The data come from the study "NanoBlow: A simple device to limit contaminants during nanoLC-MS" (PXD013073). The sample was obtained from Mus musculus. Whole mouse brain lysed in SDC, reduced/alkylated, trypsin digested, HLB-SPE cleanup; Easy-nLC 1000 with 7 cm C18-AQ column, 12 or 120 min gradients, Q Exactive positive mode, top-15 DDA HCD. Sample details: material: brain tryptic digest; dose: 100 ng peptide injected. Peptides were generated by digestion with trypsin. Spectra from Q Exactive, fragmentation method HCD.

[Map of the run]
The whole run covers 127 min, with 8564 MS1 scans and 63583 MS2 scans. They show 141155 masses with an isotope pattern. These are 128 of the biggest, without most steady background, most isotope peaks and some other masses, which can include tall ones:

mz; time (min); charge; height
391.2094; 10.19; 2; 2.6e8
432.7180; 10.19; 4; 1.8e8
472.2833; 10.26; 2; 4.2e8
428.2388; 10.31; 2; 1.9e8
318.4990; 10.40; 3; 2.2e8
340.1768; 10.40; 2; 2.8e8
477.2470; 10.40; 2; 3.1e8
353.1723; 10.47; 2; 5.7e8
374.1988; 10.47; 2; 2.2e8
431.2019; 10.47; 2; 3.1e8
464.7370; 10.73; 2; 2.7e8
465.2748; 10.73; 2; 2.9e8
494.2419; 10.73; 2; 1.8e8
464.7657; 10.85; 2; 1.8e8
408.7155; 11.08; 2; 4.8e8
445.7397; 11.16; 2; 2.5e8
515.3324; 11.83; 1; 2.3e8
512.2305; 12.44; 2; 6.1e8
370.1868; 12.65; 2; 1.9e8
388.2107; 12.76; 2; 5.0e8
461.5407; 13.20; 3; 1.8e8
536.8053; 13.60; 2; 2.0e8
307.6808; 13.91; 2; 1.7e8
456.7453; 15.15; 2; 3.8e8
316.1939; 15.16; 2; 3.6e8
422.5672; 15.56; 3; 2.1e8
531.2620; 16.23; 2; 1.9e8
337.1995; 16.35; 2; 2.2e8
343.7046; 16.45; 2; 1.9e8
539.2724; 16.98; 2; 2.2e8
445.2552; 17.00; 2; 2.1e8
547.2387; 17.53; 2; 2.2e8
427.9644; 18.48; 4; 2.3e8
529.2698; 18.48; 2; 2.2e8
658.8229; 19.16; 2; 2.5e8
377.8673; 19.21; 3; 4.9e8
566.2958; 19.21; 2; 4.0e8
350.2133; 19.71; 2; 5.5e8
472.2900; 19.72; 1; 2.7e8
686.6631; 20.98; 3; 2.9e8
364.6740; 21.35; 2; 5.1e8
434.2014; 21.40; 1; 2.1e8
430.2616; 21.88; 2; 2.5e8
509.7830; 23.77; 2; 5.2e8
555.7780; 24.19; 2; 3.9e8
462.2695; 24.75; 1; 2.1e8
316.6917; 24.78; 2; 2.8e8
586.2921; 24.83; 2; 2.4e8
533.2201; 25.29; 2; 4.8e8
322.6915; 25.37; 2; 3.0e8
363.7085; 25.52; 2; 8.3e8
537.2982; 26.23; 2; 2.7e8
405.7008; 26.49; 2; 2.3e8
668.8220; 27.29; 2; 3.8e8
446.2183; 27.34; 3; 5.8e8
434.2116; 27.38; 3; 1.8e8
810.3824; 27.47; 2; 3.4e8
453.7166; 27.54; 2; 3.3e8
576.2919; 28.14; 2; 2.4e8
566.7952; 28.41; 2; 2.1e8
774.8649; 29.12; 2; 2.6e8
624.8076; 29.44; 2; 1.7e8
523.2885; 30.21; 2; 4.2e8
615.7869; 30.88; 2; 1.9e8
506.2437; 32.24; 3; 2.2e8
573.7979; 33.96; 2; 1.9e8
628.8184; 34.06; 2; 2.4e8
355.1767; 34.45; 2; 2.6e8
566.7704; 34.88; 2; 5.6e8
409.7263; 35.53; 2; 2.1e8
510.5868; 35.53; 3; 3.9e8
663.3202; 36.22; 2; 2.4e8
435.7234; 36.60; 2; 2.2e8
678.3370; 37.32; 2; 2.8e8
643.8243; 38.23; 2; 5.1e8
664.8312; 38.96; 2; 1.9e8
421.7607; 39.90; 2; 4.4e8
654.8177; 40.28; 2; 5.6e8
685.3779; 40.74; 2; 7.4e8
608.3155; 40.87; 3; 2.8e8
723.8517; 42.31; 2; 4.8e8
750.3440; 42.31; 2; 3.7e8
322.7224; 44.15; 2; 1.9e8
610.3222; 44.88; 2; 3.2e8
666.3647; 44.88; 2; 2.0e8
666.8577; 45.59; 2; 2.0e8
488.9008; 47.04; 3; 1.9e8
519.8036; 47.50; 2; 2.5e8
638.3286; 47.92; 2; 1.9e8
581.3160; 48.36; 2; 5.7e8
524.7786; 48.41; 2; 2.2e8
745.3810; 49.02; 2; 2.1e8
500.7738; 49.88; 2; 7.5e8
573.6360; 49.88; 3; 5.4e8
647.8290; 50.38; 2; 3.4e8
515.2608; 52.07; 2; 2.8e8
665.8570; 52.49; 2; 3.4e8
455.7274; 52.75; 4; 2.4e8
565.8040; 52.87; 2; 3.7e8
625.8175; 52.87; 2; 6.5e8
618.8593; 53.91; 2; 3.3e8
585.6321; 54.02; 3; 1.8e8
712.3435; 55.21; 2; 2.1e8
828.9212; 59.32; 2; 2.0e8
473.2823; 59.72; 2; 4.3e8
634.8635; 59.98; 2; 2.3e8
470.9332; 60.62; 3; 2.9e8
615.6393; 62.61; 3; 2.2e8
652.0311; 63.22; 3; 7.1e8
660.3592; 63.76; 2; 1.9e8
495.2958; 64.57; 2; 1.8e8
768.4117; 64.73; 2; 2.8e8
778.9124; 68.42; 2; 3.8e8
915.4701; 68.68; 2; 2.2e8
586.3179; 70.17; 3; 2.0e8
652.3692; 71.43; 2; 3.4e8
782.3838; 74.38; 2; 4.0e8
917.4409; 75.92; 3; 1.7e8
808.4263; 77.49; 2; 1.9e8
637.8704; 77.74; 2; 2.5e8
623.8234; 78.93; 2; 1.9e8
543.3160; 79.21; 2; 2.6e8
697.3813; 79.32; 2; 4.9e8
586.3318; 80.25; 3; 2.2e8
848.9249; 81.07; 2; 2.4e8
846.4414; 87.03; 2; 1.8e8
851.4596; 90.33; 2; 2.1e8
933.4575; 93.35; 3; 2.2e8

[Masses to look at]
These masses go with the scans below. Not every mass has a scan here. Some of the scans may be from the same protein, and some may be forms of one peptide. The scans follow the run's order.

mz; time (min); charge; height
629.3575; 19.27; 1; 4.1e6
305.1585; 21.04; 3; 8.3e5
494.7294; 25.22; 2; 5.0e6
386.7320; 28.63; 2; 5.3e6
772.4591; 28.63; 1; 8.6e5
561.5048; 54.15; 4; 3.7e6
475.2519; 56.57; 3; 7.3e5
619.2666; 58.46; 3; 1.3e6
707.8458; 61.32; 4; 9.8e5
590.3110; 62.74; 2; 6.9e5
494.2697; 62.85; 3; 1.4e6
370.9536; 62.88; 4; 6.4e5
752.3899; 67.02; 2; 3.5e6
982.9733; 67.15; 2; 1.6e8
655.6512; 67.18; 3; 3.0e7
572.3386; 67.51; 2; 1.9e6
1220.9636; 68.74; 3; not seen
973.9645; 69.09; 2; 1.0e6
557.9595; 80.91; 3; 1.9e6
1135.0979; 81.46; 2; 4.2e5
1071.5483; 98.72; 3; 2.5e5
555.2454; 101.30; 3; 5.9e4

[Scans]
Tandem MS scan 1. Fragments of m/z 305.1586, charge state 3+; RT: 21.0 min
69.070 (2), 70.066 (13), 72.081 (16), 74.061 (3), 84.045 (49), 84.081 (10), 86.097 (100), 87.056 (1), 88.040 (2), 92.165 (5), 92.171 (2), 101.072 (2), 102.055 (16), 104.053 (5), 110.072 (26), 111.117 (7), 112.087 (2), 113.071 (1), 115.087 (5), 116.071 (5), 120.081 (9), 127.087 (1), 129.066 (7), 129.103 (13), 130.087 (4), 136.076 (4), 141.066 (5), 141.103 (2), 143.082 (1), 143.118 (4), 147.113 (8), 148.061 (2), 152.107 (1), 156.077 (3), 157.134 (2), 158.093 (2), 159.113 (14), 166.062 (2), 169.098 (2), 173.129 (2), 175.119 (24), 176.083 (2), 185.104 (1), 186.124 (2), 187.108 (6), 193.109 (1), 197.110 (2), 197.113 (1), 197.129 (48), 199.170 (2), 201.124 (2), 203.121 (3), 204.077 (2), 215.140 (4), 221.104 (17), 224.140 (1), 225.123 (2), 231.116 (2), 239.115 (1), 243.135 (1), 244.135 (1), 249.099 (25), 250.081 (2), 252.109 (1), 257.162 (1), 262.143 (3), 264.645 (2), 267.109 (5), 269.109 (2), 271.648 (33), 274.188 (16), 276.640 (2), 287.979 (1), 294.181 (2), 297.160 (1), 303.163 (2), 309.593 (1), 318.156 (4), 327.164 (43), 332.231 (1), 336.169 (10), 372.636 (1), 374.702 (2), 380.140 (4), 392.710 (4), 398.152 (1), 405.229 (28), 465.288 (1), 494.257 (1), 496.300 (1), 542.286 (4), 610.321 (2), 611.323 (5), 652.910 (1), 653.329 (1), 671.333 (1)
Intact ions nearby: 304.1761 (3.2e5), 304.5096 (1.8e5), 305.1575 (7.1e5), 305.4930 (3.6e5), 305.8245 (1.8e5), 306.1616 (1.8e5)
Labelled peaks: {"y1": 175.119, "y2": 274.188, "y3": 405.229, "y3²⁺": 203.121, "y4": 542.286, "y4²⁺": 271.648, "y5": 671.333, "y5²⁺": 336.169, "y6²⁺": 392.710, "y6³⁺": 262.143, "b2": 243.135, "y1-NH3": 158.093, "y2-NH3": 257.162, "y5-H2O²⁺": 327.164, "b2-H2O": 225.123, "a1": 102.055, "a2": 215.140, "internal-MV": 231.116, "internal-EH-CO": 239.115, "internal-EH-H2O": 249.099, "internal-EH": 267.109, "internal-HM": 269.109, "internal-EHM-H2O": 380.140, "internal-EHM": 398.152, "Imm-V": 72.081, "Imm-E-H2O": 84.045, "Imm-L/I": 86.097, "Imm-M": 104.053, "Imm-H": 110.072, "Imm-R-NH3": 112.087}
Best candidate: ELEHMVR
Estimated probability: 0.99

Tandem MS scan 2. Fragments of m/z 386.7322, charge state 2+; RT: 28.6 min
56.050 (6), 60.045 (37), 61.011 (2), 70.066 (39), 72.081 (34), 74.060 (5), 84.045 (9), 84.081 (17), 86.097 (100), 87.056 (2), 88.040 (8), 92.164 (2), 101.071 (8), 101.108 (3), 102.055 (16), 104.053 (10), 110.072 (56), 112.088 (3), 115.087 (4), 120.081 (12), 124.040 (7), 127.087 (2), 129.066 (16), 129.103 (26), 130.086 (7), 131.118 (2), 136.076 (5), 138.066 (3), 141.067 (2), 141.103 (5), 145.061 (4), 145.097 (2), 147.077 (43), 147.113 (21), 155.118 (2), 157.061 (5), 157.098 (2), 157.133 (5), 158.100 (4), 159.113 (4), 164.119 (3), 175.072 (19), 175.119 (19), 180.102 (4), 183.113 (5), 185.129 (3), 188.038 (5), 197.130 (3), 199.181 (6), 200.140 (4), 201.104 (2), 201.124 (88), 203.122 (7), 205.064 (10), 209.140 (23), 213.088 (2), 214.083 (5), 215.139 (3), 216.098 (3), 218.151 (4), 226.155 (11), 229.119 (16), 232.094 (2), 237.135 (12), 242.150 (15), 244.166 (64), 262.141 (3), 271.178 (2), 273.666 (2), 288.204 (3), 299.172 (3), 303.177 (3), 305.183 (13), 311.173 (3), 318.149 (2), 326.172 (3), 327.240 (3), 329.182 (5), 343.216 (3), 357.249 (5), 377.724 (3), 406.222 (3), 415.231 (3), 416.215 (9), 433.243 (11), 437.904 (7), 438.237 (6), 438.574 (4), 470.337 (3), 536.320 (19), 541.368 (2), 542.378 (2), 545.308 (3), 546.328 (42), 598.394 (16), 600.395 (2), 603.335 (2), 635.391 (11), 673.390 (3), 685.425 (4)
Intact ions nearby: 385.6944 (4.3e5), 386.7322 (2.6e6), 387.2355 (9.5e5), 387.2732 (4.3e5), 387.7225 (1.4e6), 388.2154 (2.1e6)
Labelled peaks: {"y1": 147.113, "y2": 244.166, "y3": 357.249, "y4": 470.337, "y5": 541.368, "y6": 598.394, "y7": 685.425, "y7²⁺": 343.216, "b2": 175.072, "b3": 232.094, "b5": 416.215, "y1-H2O": 129.103, "y1-NH3": 130.086, "y2-H2O": 226.155, "b2-H2O": 157.061, "b3-H2O": 214.083, "a1": 60.045, "a2": 147.077, "precursor-H2O²⁺": 377.724, "internal-SGA": 216.098, "internal-GAL": 242.150, "internal-SGAL": 329.182, "Imm-P": 70.066, "Imm-K-NH3": 84.081, "Imm-L/I": 86.097, "Imm-K": 101.108}
Best candidate: SSGALLPK
Estimated probability: 0.99

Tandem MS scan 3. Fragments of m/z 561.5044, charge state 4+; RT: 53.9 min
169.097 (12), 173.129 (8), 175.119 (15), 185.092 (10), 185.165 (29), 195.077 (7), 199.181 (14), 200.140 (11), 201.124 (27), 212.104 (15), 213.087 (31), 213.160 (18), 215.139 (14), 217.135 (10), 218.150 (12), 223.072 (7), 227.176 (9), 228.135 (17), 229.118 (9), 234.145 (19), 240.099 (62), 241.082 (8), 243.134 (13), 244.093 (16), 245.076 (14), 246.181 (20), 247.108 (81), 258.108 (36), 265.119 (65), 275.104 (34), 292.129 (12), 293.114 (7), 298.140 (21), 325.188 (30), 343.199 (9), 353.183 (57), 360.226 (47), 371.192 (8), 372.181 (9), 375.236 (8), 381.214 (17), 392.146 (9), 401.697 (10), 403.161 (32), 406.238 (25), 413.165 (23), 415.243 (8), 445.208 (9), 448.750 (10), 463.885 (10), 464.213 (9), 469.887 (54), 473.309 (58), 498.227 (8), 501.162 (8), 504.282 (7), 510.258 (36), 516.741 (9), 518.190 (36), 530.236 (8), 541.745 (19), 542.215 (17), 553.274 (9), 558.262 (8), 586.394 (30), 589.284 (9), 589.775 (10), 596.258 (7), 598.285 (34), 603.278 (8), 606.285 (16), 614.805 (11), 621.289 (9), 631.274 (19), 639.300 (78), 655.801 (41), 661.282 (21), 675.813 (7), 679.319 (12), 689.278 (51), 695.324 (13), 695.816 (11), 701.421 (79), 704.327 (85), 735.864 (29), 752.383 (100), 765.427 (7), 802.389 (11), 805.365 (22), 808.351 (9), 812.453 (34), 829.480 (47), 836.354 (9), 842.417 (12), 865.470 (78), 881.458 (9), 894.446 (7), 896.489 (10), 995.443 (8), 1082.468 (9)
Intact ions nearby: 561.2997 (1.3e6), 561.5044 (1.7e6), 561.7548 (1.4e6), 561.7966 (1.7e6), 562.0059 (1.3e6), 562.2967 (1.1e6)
Labelled peaks: {"y2": 218.150, "y8": 995.443, "y8²⁺": 498.227, "y9²⁺": 541.745, "y10²⁺": 598.285, "y11²⁺": 655.801, "y12²⁺": 704.327, "y12³⁺": 469.887, "b4": 445.208, "b6": 689.278, "b7": 836.354, "y2-H2O": 200.140, "y2-NH3": 201.124, "y10-H2O²⁺": 589.284, "y10-NH3²⁺": 589.775, "y12-H2O²⁺": 695.324, "y12-NH3²⁺": 695.816, "a2": 217.135, "a6": 661.282, "a7": 808.351}
Best candidate: FPAEDEFPDLSSHNNH(+57.02)MAK
Estimated probability: 0.20
Runners-up: FPAEDEFPDLSSH(+57.02)NNHMAK, 0.15
Positional isomers that this scan does not fully resolve.

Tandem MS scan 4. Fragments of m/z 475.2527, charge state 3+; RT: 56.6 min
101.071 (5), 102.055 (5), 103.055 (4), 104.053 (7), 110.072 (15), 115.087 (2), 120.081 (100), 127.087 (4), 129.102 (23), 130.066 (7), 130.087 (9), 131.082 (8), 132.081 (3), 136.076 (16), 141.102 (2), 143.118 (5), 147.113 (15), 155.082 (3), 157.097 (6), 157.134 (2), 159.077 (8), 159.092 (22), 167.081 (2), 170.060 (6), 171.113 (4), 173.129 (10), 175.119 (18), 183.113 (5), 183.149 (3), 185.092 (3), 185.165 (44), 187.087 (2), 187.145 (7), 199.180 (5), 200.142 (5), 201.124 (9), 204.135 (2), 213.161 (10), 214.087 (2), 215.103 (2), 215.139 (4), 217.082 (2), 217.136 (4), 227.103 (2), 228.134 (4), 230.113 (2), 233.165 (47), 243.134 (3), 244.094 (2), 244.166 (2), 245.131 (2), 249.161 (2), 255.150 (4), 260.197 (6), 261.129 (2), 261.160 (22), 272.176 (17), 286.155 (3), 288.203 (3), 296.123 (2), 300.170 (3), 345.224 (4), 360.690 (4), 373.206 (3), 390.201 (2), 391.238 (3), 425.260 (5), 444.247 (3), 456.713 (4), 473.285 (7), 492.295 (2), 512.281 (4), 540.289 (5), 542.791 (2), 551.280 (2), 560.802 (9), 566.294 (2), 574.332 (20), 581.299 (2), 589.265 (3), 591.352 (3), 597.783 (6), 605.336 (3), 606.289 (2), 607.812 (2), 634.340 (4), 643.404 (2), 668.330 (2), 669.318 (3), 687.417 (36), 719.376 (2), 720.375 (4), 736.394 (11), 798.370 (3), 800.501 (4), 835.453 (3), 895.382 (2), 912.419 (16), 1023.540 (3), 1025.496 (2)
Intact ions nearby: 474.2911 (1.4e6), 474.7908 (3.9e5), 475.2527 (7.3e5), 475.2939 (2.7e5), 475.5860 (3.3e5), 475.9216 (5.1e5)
Labelled peaks: {"y1": 175.119, "y2": 288.203, "y3": 425.260, "y4": 540.289, "y6": 798.370, "y7": 912.419, "y7²⁺": 456.713, "y8": 1025.496, "y9²⁺": 606.289, "b2": 213.161, "y7-NH3": 895.382, "y9-NH3²⁺": 597.783, "a2": 185.165, "Imm-E": 102.055, "Imm-H": 110.072, "Imm-W": 159.092}
Best candidate: LVWINEEDHLR
Estimated probability: 0.95

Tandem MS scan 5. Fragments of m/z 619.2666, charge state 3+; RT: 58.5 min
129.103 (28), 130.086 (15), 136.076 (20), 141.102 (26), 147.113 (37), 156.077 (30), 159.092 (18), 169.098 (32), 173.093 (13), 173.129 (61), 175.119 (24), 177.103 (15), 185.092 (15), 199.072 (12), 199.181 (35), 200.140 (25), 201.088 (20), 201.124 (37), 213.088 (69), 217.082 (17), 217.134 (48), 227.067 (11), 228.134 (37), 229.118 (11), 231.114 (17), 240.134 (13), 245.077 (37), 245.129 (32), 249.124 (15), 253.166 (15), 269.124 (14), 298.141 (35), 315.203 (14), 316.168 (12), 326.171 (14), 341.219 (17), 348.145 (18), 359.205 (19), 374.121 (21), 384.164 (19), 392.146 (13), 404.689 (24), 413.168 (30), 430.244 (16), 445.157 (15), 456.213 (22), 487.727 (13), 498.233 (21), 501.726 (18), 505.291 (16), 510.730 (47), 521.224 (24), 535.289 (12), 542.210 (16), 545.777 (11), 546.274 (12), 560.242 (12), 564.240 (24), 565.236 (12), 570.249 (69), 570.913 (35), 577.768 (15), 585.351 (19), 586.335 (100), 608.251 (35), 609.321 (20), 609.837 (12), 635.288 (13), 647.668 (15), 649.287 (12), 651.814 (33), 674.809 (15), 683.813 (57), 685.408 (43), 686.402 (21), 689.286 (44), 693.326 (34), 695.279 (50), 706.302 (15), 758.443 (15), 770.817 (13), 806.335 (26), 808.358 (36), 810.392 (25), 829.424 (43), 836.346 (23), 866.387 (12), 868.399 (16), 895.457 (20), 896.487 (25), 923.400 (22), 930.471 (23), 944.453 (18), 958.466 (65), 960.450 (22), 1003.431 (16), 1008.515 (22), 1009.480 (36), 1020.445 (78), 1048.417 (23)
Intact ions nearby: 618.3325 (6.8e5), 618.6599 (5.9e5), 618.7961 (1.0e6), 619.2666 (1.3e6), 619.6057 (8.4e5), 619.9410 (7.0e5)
Labelled peaks: {"y1": 156.077, "y3": 384.164, "y4": 521.224, "y5": 608.251, "y6": 695.279, "y6²⁺": 348.145, "y7": 808.358, "y7²⁺": 404.689, "y8": 923.400, "y9": 1020.445, "y9²⁺": 510.730, "y12²⁺": 706.302, "y13²⁺": 770.817, "y14²⁺": 806.335, "y15³⁺": 570.249, "b2": 245.129, "b3": 316.168, "b5": 560.242, "b6": 689.286, "b7": 836.346, "b9": 1048.417, "y9-NH3": 1003.431, "y9-H2O²⁺": 501.726, "a2": 217.134, "internal-PAE": 298.141, "internal-PDL": 326.171, "internal-EDE": 374.121, "internal-DEF": 392.146, "internal-PAED": 413.168, "internal-AEDE": 445.157, "internal-PAEDE": 542.210}
Best candidate: FPAEDEFPDLSSHNNH
Estimated probability: 0.99

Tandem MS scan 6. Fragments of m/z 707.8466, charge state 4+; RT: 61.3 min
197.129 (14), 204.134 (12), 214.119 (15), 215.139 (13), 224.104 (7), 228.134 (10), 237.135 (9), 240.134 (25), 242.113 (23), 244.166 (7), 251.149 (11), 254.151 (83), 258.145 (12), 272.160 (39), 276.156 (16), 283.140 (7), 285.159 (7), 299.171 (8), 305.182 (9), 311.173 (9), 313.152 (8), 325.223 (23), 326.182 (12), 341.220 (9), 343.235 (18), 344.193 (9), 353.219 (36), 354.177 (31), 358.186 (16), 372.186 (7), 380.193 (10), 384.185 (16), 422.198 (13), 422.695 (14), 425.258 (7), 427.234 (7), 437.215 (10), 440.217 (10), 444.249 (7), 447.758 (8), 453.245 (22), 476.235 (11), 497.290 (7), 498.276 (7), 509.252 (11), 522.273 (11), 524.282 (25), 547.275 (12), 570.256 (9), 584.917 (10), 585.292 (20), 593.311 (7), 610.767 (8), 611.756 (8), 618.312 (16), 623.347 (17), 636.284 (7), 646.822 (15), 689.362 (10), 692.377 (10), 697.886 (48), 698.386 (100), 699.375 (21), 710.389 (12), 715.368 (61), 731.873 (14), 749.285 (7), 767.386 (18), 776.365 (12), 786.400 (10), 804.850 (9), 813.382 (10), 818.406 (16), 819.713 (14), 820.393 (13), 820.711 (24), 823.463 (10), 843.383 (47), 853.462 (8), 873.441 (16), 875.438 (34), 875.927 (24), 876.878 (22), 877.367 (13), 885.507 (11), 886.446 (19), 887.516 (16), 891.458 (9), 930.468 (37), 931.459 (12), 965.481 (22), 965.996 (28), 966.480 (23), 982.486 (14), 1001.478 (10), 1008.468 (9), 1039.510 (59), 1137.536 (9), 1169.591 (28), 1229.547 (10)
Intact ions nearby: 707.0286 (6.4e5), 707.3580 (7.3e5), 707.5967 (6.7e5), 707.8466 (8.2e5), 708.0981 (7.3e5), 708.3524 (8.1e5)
Labelled peaks: nothing assigned
Best candidate: no peptide assigned

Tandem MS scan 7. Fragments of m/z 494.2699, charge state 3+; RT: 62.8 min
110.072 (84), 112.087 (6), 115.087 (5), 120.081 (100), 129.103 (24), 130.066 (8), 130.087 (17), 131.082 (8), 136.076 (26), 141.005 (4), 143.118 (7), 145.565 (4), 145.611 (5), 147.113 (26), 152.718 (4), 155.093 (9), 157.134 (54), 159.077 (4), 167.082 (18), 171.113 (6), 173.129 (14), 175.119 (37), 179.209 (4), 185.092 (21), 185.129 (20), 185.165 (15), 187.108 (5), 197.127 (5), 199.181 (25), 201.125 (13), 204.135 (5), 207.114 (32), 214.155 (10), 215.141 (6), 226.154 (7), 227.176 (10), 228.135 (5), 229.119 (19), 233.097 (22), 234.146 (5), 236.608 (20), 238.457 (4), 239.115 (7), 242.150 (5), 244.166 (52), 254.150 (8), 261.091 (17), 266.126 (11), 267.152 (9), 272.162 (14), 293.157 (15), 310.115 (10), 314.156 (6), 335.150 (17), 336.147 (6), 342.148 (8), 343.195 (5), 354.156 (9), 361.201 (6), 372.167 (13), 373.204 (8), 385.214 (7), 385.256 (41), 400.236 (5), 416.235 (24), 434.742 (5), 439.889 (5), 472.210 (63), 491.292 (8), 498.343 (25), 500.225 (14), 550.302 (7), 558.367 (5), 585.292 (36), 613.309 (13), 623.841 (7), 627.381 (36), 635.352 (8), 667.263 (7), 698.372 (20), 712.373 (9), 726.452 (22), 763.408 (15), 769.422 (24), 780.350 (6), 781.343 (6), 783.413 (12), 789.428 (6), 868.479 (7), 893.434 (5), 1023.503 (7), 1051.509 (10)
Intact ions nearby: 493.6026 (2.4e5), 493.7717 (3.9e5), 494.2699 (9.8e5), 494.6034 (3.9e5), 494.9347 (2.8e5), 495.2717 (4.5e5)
Labelled peaks: {"y1": 175.119, "y2": 335.150, "y3": 472.210, "y3²⁺": 236.608, "y4": 585.292, "y5": 698.372, "y6": 769.422, "y6²⁺": 385.214, "y7": 868.479, "y7²⁺": 434.742, "y8²⁺": 491.292, "y10²⁺": 623.841, "y10³⁺": 416.235, "b3": 372.167, "b4": 500.225, "b5": 613.309, "b6": 712.373, "b7": 783.413, "b3-H2O": 354.156, "a2": 207.114, "Imm-H": 110.072, "Imm-R-NH3": 112.087, "Imm-F": 120.081}
Best candidate: SFHQLVALLHC(+57.02)R
Estimated probability: 0.99

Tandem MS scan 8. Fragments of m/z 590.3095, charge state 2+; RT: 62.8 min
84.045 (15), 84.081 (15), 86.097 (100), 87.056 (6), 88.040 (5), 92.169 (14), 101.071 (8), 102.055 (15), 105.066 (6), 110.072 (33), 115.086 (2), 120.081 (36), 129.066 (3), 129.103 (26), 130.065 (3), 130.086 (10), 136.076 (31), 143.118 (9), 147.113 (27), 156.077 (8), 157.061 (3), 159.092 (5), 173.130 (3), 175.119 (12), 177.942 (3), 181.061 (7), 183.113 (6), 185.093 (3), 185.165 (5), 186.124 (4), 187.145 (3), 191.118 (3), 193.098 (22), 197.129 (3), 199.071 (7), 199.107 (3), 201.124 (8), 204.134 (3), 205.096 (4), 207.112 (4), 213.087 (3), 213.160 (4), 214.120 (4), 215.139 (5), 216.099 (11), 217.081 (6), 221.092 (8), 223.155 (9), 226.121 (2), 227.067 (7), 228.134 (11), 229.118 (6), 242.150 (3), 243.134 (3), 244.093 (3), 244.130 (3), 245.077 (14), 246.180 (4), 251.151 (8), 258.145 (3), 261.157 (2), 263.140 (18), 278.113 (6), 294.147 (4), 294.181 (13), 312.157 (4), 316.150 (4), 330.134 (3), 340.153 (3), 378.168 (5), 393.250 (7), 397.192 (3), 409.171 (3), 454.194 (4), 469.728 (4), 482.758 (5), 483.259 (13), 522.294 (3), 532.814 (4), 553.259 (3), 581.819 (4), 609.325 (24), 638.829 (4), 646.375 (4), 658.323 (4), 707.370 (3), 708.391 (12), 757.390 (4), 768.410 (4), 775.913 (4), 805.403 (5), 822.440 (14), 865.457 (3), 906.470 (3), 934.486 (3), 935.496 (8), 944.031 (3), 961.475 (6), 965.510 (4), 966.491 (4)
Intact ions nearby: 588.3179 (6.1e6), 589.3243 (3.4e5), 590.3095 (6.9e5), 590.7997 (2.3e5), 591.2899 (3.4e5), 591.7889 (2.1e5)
Labelled peaks: {"y1": 147.113, "y2": 294.181, "y3": 393.250, "y4": 522.294, "y5": 609.325, "y6": 708.391, "y7": 822.440, "b2": 245.077, "y1-H2O": 129.103, "y1-NH3": 130.086, "y7-NH3": 805.403, "b2-H2O": 227.067, "b3-H2O": 340.153, "b4-H2O": 454.194, "b5-H2O": 553.259, "a1": 102.055, "a2": 217.081, "internal-VSE": 316.150, "Imm-E-H2O": 84.045, "Imm-K-NH3": 84.081, "Imm-L/I": 86.097, "Imm-N": 87.056, "Imm-D": 88.040, "Imm-F": 120.081}
Best candidate: EDLNVSEVFK
Estimated probability: 0.90

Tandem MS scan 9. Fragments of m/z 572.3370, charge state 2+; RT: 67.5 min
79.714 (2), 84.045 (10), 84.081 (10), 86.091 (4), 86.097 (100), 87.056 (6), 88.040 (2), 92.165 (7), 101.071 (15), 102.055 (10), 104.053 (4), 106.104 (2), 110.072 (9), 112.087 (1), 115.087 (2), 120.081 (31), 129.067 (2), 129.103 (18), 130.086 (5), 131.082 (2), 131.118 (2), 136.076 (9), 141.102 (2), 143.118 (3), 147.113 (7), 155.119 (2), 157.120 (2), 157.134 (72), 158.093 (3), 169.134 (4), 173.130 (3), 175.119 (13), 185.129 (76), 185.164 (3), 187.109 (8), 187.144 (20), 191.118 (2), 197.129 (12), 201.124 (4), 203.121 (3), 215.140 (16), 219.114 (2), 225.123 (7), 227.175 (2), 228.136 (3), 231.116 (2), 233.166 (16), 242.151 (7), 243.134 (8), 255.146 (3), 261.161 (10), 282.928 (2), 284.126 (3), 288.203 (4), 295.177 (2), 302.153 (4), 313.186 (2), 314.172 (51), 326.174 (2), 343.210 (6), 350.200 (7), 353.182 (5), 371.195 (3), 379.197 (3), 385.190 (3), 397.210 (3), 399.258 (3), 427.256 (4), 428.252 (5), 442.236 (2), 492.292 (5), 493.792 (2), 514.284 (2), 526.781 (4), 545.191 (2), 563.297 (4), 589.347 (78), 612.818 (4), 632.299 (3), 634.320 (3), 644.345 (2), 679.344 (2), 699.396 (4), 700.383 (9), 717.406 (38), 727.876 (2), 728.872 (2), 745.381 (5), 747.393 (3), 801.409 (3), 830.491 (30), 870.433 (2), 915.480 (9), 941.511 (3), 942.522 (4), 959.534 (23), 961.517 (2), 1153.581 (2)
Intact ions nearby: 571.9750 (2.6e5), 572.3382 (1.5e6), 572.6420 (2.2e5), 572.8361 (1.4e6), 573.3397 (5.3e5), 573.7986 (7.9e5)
Labelled peaks: {"y1": 175.119, "y2": 288.203, "y4": 492.292, "y5": 589.347, "y5²⁺": 295.177, "y6": 717.406, "y7": 830.491, "y8": 959.534, "b2": 185.129, "b3": 314.172, "b4": 427.256, "y1-NH3": 158.093, "y6-NH3": 700.383, "a2": 157.134, "a4": 399.258, "internal-LE-CO": 215.140, "internal-LE-H2O": 225.123, "internal-FI-CO": 233.166, "internal-IQ": 242.151, "internal-LE": 243.134, "internal-FI": 261.161, "internal-PGF": 302.153, "internal-EIQ-H2O": 353.182, "internal-EIQ": 371.195, "Imm-E-H2O": 84.045, "Imm-L/I": 86.097, "Imm-Q": 101.071, "Imm-E": 102.055, "Imm-R-NH3": 112.087, "Imm-F": 120.081}
Best candidate: ALEIQPGFIR
Estimated probability: 0.99

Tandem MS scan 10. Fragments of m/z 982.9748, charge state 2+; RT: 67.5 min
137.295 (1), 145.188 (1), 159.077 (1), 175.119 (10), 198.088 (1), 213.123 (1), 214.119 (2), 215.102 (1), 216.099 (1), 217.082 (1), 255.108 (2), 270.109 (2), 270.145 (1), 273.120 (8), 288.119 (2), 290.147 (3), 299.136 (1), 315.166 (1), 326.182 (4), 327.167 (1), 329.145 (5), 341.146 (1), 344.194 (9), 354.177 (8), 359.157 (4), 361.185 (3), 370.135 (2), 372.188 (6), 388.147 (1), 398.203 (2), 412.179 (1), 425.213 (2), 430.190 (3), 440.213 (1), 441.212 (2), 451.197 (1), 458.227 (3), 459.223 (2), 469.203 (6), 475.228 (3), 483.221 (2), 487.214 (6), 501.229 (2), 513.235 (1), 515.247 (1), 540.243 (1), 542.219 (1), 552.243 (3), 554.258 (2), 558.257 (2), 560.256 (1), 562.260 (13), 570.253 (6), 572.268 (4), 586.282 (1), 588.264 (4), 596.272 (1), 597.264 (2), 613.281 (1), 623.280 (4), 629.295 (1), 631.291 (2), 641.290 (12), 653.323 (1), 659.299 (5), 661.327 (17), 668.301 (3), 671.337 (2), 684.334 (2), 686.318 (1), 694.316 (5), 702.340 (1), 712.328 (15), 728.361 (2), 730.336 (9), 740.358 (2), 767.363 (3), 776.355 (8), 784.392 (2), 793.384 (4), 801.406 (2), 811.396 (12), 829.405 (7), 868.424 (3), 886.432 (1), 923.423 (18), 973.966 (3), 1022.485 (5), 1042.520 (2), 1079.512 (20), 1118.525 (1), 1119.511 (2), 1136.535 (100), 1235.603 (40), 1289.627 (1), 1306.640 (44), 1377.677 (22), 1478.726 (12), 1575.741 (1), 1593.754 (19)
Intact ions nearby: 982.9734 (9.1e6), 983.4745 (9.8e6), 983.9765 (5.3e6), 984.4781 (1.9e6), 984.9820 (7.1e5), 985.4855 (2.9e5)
Labelled peaks: {"y1": 175.119, "y2": 290.147, "y3": 361.185, "y4": 475.228, "y5": 562.260, "y6": 661.327, "y7": 776.355, "y8": 923.423, "y9": 1022.485, "y10": 1079.512, "y11": 1136.535, "y12": 1235.603, "y13": 1306.640, "y14": 1377.677, "y15": 1478.726, "y16": 1593.754, "b2": 159.077, "b3": 216.099, "b4": 273.120, "b5": 372.188, "b6": 487.214, "b7": 588.264, "b8": 659.299, "b9": 730.336, "b10": 829.405, "b11": 886.432, "b13": 1042.520, "y11-H2O": 1118.525, "y11-NH3": 1119.511, "y11-NH3²⁺": 560.256, "y16-H2O": 1575.741, "b3-H2O": 198.088, "b4-H2O": 255.108, "b5-H2O": 354.177, "b6-H2O": 469.203, "b7-H2O": 570.253, "b8-H2O": 641.290, "b9-H2O": 712.328, "b10-H2O": 811.396, "b11-H2O": 868.424, "a5": 344.194, "a6": 459.223, "a9": 702.340, "a10": 801.406, "precursor-H2O²⁺": 973.966, "internal-GGV": 214.119, "internal-VD": 215.102, "internal-DT": 217.082, "internal-DTA-H2O": 270.109, "internal-DTA": 288.119, "internal-TGGV": 315.166, "internal-GGVD": 329.145, "internal-DTAA": 359.157, "internal-SNAD": 388.147}
Best candidate: GTGGVDTAAVGGVFDVSNADR
Estimated probability: 0.99

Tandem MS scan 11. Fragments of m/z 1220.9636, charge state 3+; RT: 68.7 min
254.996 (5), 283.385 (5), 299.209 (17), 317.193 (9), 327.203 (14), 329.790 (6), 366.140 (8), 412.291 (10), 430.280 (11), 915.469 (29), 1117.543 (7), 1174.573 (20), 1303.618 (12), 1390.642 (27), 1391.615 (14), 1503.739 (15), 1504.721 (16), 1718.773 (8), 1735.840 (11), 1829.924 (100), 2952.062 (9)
Labelled peaks: {"b3": 327.203, "a3": 299.209}
Best candidate: NIVVGFARM(+15.99)NGRTVGIVGNQPNVASGC(+57.02)LDINSSVK at M+1
Estimated probability: 0.20
Runners-up: LVSKSFPHPDFNM(+15.99)SLLQSVPTGADLSN(+0.98)DLMLLR at M+1, 0.05

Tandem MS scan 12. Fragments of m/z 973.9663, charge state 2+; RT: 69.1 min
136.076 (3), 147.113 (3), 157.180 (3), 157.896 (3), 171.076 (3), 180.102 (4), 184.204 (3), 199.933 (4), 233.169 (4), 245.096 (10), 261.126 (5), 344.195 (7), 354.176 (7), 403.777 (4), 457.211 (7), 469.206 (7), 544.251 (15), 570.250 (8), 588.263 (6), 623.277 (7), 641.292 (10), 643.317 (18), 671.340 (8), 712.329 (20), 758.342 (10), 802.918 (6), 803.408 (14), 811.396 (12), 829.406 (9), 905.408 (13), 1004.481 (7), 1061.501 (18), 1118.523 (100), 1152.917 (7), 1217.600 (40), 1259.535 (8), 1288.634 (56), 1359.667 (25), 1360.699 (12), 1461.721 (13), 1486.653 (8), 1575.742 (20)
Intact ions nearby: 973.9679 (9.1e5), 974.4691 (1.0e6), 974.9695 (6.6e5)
Relative to scan 10, the neutral mass is about 18.02 Da lighter. The peaks in common include that scan's b7 and b10. Shifted by that mass: scan 10's y4 to 457.211, y5 to 544.251, y6 to 643.317, y7 to 758.342, y8 to 905.408.
Labelled peaks: {"y4": 457.211, "y5": 544.251, "y6": 643.317, "y7": 758.342, "y8": 905.408, "y9": 1004.481, "y10": 1061.501, "y11": 1118.523, "y12": 1217.600, "y13": 1288.634, "y14": 1359.667, "y16": 1575.742, "b7": 588.263, "b10": 829.406, "b5-H2O": 354.176, "b6-H2O": 469.206, "b7-H2O": 570.250, "b8-H2O": 641.292, "b9-H2O": 712.329, "b10-H2O": 811.396}
Best candidate: GTGGVDTAAVGGVFDVSNAD(-18.01)R
Estimated probability: 0.80

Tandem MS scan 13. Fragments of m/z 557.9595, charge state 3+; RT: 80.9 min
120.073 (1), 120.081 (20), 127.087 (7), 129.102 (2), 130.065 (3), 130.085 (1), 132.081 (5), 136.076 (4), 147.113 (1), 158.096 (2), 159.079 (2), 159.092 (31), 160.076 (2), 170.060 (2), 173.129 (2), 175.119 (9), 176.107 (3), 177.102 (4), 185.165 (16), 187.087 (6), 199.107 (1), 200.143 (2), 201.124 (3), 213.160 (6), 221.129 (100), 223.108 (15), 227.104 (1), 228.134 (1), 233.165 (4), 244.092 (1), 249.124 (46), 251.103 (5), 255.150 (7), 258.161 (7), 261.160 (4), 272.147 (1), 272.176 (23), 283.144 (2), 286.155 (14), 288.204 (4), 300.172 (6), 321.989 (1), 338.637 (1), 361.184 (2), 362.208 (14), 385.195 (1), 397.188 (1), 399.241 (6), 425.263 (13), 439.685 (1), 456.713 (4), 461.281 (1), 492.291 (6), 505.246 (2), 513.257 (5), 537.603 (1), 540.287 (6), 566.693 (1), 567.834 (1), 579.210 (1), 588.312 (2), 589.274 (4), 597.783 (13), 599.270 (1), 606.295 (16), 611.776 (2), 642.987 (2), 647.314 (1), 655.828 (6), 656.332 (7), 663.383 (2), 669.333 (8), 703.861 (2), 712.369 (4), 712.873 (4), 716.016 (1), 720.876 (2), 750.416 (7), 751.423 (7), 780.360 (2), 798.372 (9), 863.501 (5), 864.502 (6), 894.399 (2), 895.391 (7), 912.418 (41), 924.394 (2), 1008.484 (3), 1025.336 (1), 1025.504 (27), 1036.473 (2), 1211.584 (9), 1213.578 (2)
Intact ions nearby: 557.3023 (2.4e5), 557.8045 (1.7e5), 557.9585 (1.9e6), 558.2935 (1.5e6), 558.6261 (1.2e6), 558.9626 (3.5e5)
Relative to scan 4, this peptide measures about 248.12 Da heavier. Shared peaks include scan 4's y2, y3, y4, y6, y7, y7²⁺, y8 and y9²⁺. Shifted by that mass: scan 4's b2 to 461.281 (b4 here).
Labelled peaks: {"y1": 175.119, "y2": 288.204, "y3": 425.263, "y4": 540.287, "y5": 669.333, "y6": 798.372, "y7": 912.418, "y7²⁺": 456.713, "y8": 1025.504, "y8²⁺": 513.257, "y9": 1211.584, "y9²⁺": 606.295, "y10²⁺": 655.828, "y11²⁺": 712.369, "b2": 249.124, "b3": 362.208, "b4": 461.281, "y6-H2O": 780.360, "y7-NH3": 895.391, "y8-NH3": 1008.484, "y9-NH3²⁺": 597.783, "y10-NH3²⁺": 647.314, "y11-NH3²⁺": 703.861, "a2": 221.129, "internal-LV-CO": 185.165, "internal-LV": 213.160, "internal-IN": 228.134, "internal-FL-CO": 233.165, "internal-NE": 244.092, "internal-VW-CO": 258.161, "internal-FL": 261.160, "internal-WI-CO": 272.176, "internal-VW": 286.155, "internal-WI": 300.172, "internal-LVW": 399.241, "Imm-F": 120.081, "Imm-W": 159.092, "y10²⁺ M+1": 656.332, "y11²⁺ M+1": 712.873}
Best candidate: TFLVWINEEDHLR
Estimated probability: 0.99

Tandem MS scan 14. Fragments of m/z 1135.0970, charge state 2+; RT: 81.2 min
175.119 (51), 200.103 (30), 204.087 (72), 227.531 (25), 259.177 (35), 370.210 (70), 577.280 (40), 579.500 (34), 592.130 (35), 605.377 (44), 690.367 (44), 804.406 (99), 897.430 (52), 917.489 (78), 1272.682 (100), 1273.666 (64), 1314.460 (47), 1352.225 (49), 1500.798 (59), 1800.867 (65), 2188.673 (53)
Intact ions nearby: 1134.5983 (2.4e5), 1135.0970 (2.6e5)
Labelled peaks: {"y1": 175.119, "y4": 577.280, "y5": 690.367, "y6": 804.406, "y7": 917.489, "y10": 1272.682, "b4": 370.210, "b10": 897.430, "internal-AQ": 200.103}
Best candidate: VAAQVDGGAQVQQVLNIEC(+57.02)LR at M+1
Estimated probability: 0.45
Runners-up: VAAQVDGGAQVQ(+0.98)QVLNIEC(+57.02)LR, 0.15; VAAQVDGGAQVQQ(+0.98)VLNIEC(+57.02)LR, 0.15; VAAQVDGGAQ(+0.98)VQQVLNIEC(+57.02)LR, 0.05

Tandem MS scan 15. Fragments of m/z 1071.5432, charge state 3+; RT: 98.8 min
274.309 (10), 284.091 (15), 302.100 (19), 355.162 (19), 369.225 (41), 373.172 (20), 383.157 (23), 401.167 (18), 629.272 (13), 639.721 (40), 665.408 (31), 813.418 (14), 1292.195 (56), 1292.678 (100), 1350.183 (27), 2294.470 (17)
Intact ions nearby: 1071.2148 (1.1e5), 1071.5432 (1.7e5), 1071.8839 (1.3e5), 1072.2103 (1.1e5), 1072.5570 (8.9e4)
Labelled peaks: nothing assigned
Best candidate: unassigned

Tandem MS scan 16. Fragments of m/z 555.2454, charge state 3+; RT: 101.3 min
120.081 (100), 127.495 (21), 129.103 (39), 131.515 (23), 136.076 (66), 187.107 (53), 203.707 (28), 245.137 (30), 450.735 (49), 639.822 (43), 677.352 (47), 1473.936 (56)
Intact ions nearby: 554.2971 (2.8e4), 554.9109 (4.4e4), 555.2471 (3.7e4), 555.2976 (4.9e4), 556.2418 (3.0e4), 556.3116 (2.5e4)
Labelled peaks: {"y5²⁺": 245.137, "y1-H2O": 129.103}
Best candidate: KRGEDEDDNDDGGLK at M+1
Estimated probability: 0.35
Runners-up: KRGEDEDDN(+0.98)DDGGLK, 0.25
The 1 Da shift has two readings: isotope or deamidation.

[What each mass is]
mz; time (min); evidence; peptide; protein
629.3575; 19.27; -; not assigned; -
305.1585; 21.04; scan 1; ELEHMVR; Dtd1
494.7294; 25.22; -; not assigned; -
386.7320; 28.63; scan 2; SSGALLPK; Cox6c
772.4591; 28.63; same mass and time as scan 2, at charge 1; SSGALLPK; Cox6c
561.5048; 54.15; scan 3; FPAEDEFPDLSSHNNH(+57.02)MAK (only a guess); Ckb, if the peptide is right
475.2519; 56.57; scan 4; LVWINEEDHLR; Ckb
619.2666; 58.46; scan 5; FPAEDEFPDLSSHNNH; Ckb
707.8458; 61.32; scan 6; not assigned; -
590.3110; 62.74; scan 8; EDLNVSEVFK; Rab23
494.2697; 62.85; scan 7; SFHQLVALLHC(+57.02)R; Ttyh1
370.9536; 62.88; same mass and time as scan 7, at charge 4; SFHQLVALLHC(+57.02)R; Ttyh1
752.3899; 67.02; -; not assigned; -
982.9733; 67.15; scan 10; GTGGVDTAAVGGVFDVSNADR; Ckb
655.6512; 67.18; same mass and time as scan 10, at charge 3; GTGGVDTAAVGGVFDVSNADR; Ckb
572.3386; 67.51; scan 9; ALEIQPGFIR; Pex5l
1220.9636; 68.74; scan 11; NIVVGFARM(+15.99)NGRTVGIVGNQPNVASGC(+57.02)LDINSSVK at M+1 (only a guess); -
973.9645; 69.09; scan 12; GTGGVDTAAVGGVFDVSNAD(-18.01)R (uncertain); Ckb, if the peptide is right
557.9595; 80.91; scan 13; TFLVWINEEDHLR; Ckb
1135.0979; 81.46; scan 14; VAAQVDGGAQVQQVLNIEC(+57.02)LR at M+1 (modification uncertain); Ap2a1
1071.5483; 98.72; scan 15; not assigned; -
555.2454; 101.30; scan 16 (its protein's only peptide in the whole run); KRGEDEDDNDDGGLK at M+1 (only a guess); Chd5, if the peptide is right (rests on one peptide)

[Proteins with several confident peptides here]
- Scans 4, 5, 10 and 13: 4 peptides of Creatine kinase B-type (Ckb, Q04447). These scans cover residues 14-29, 224-236 and 321-341 of its 381 residues. Scans 3 and 12 may belong here too.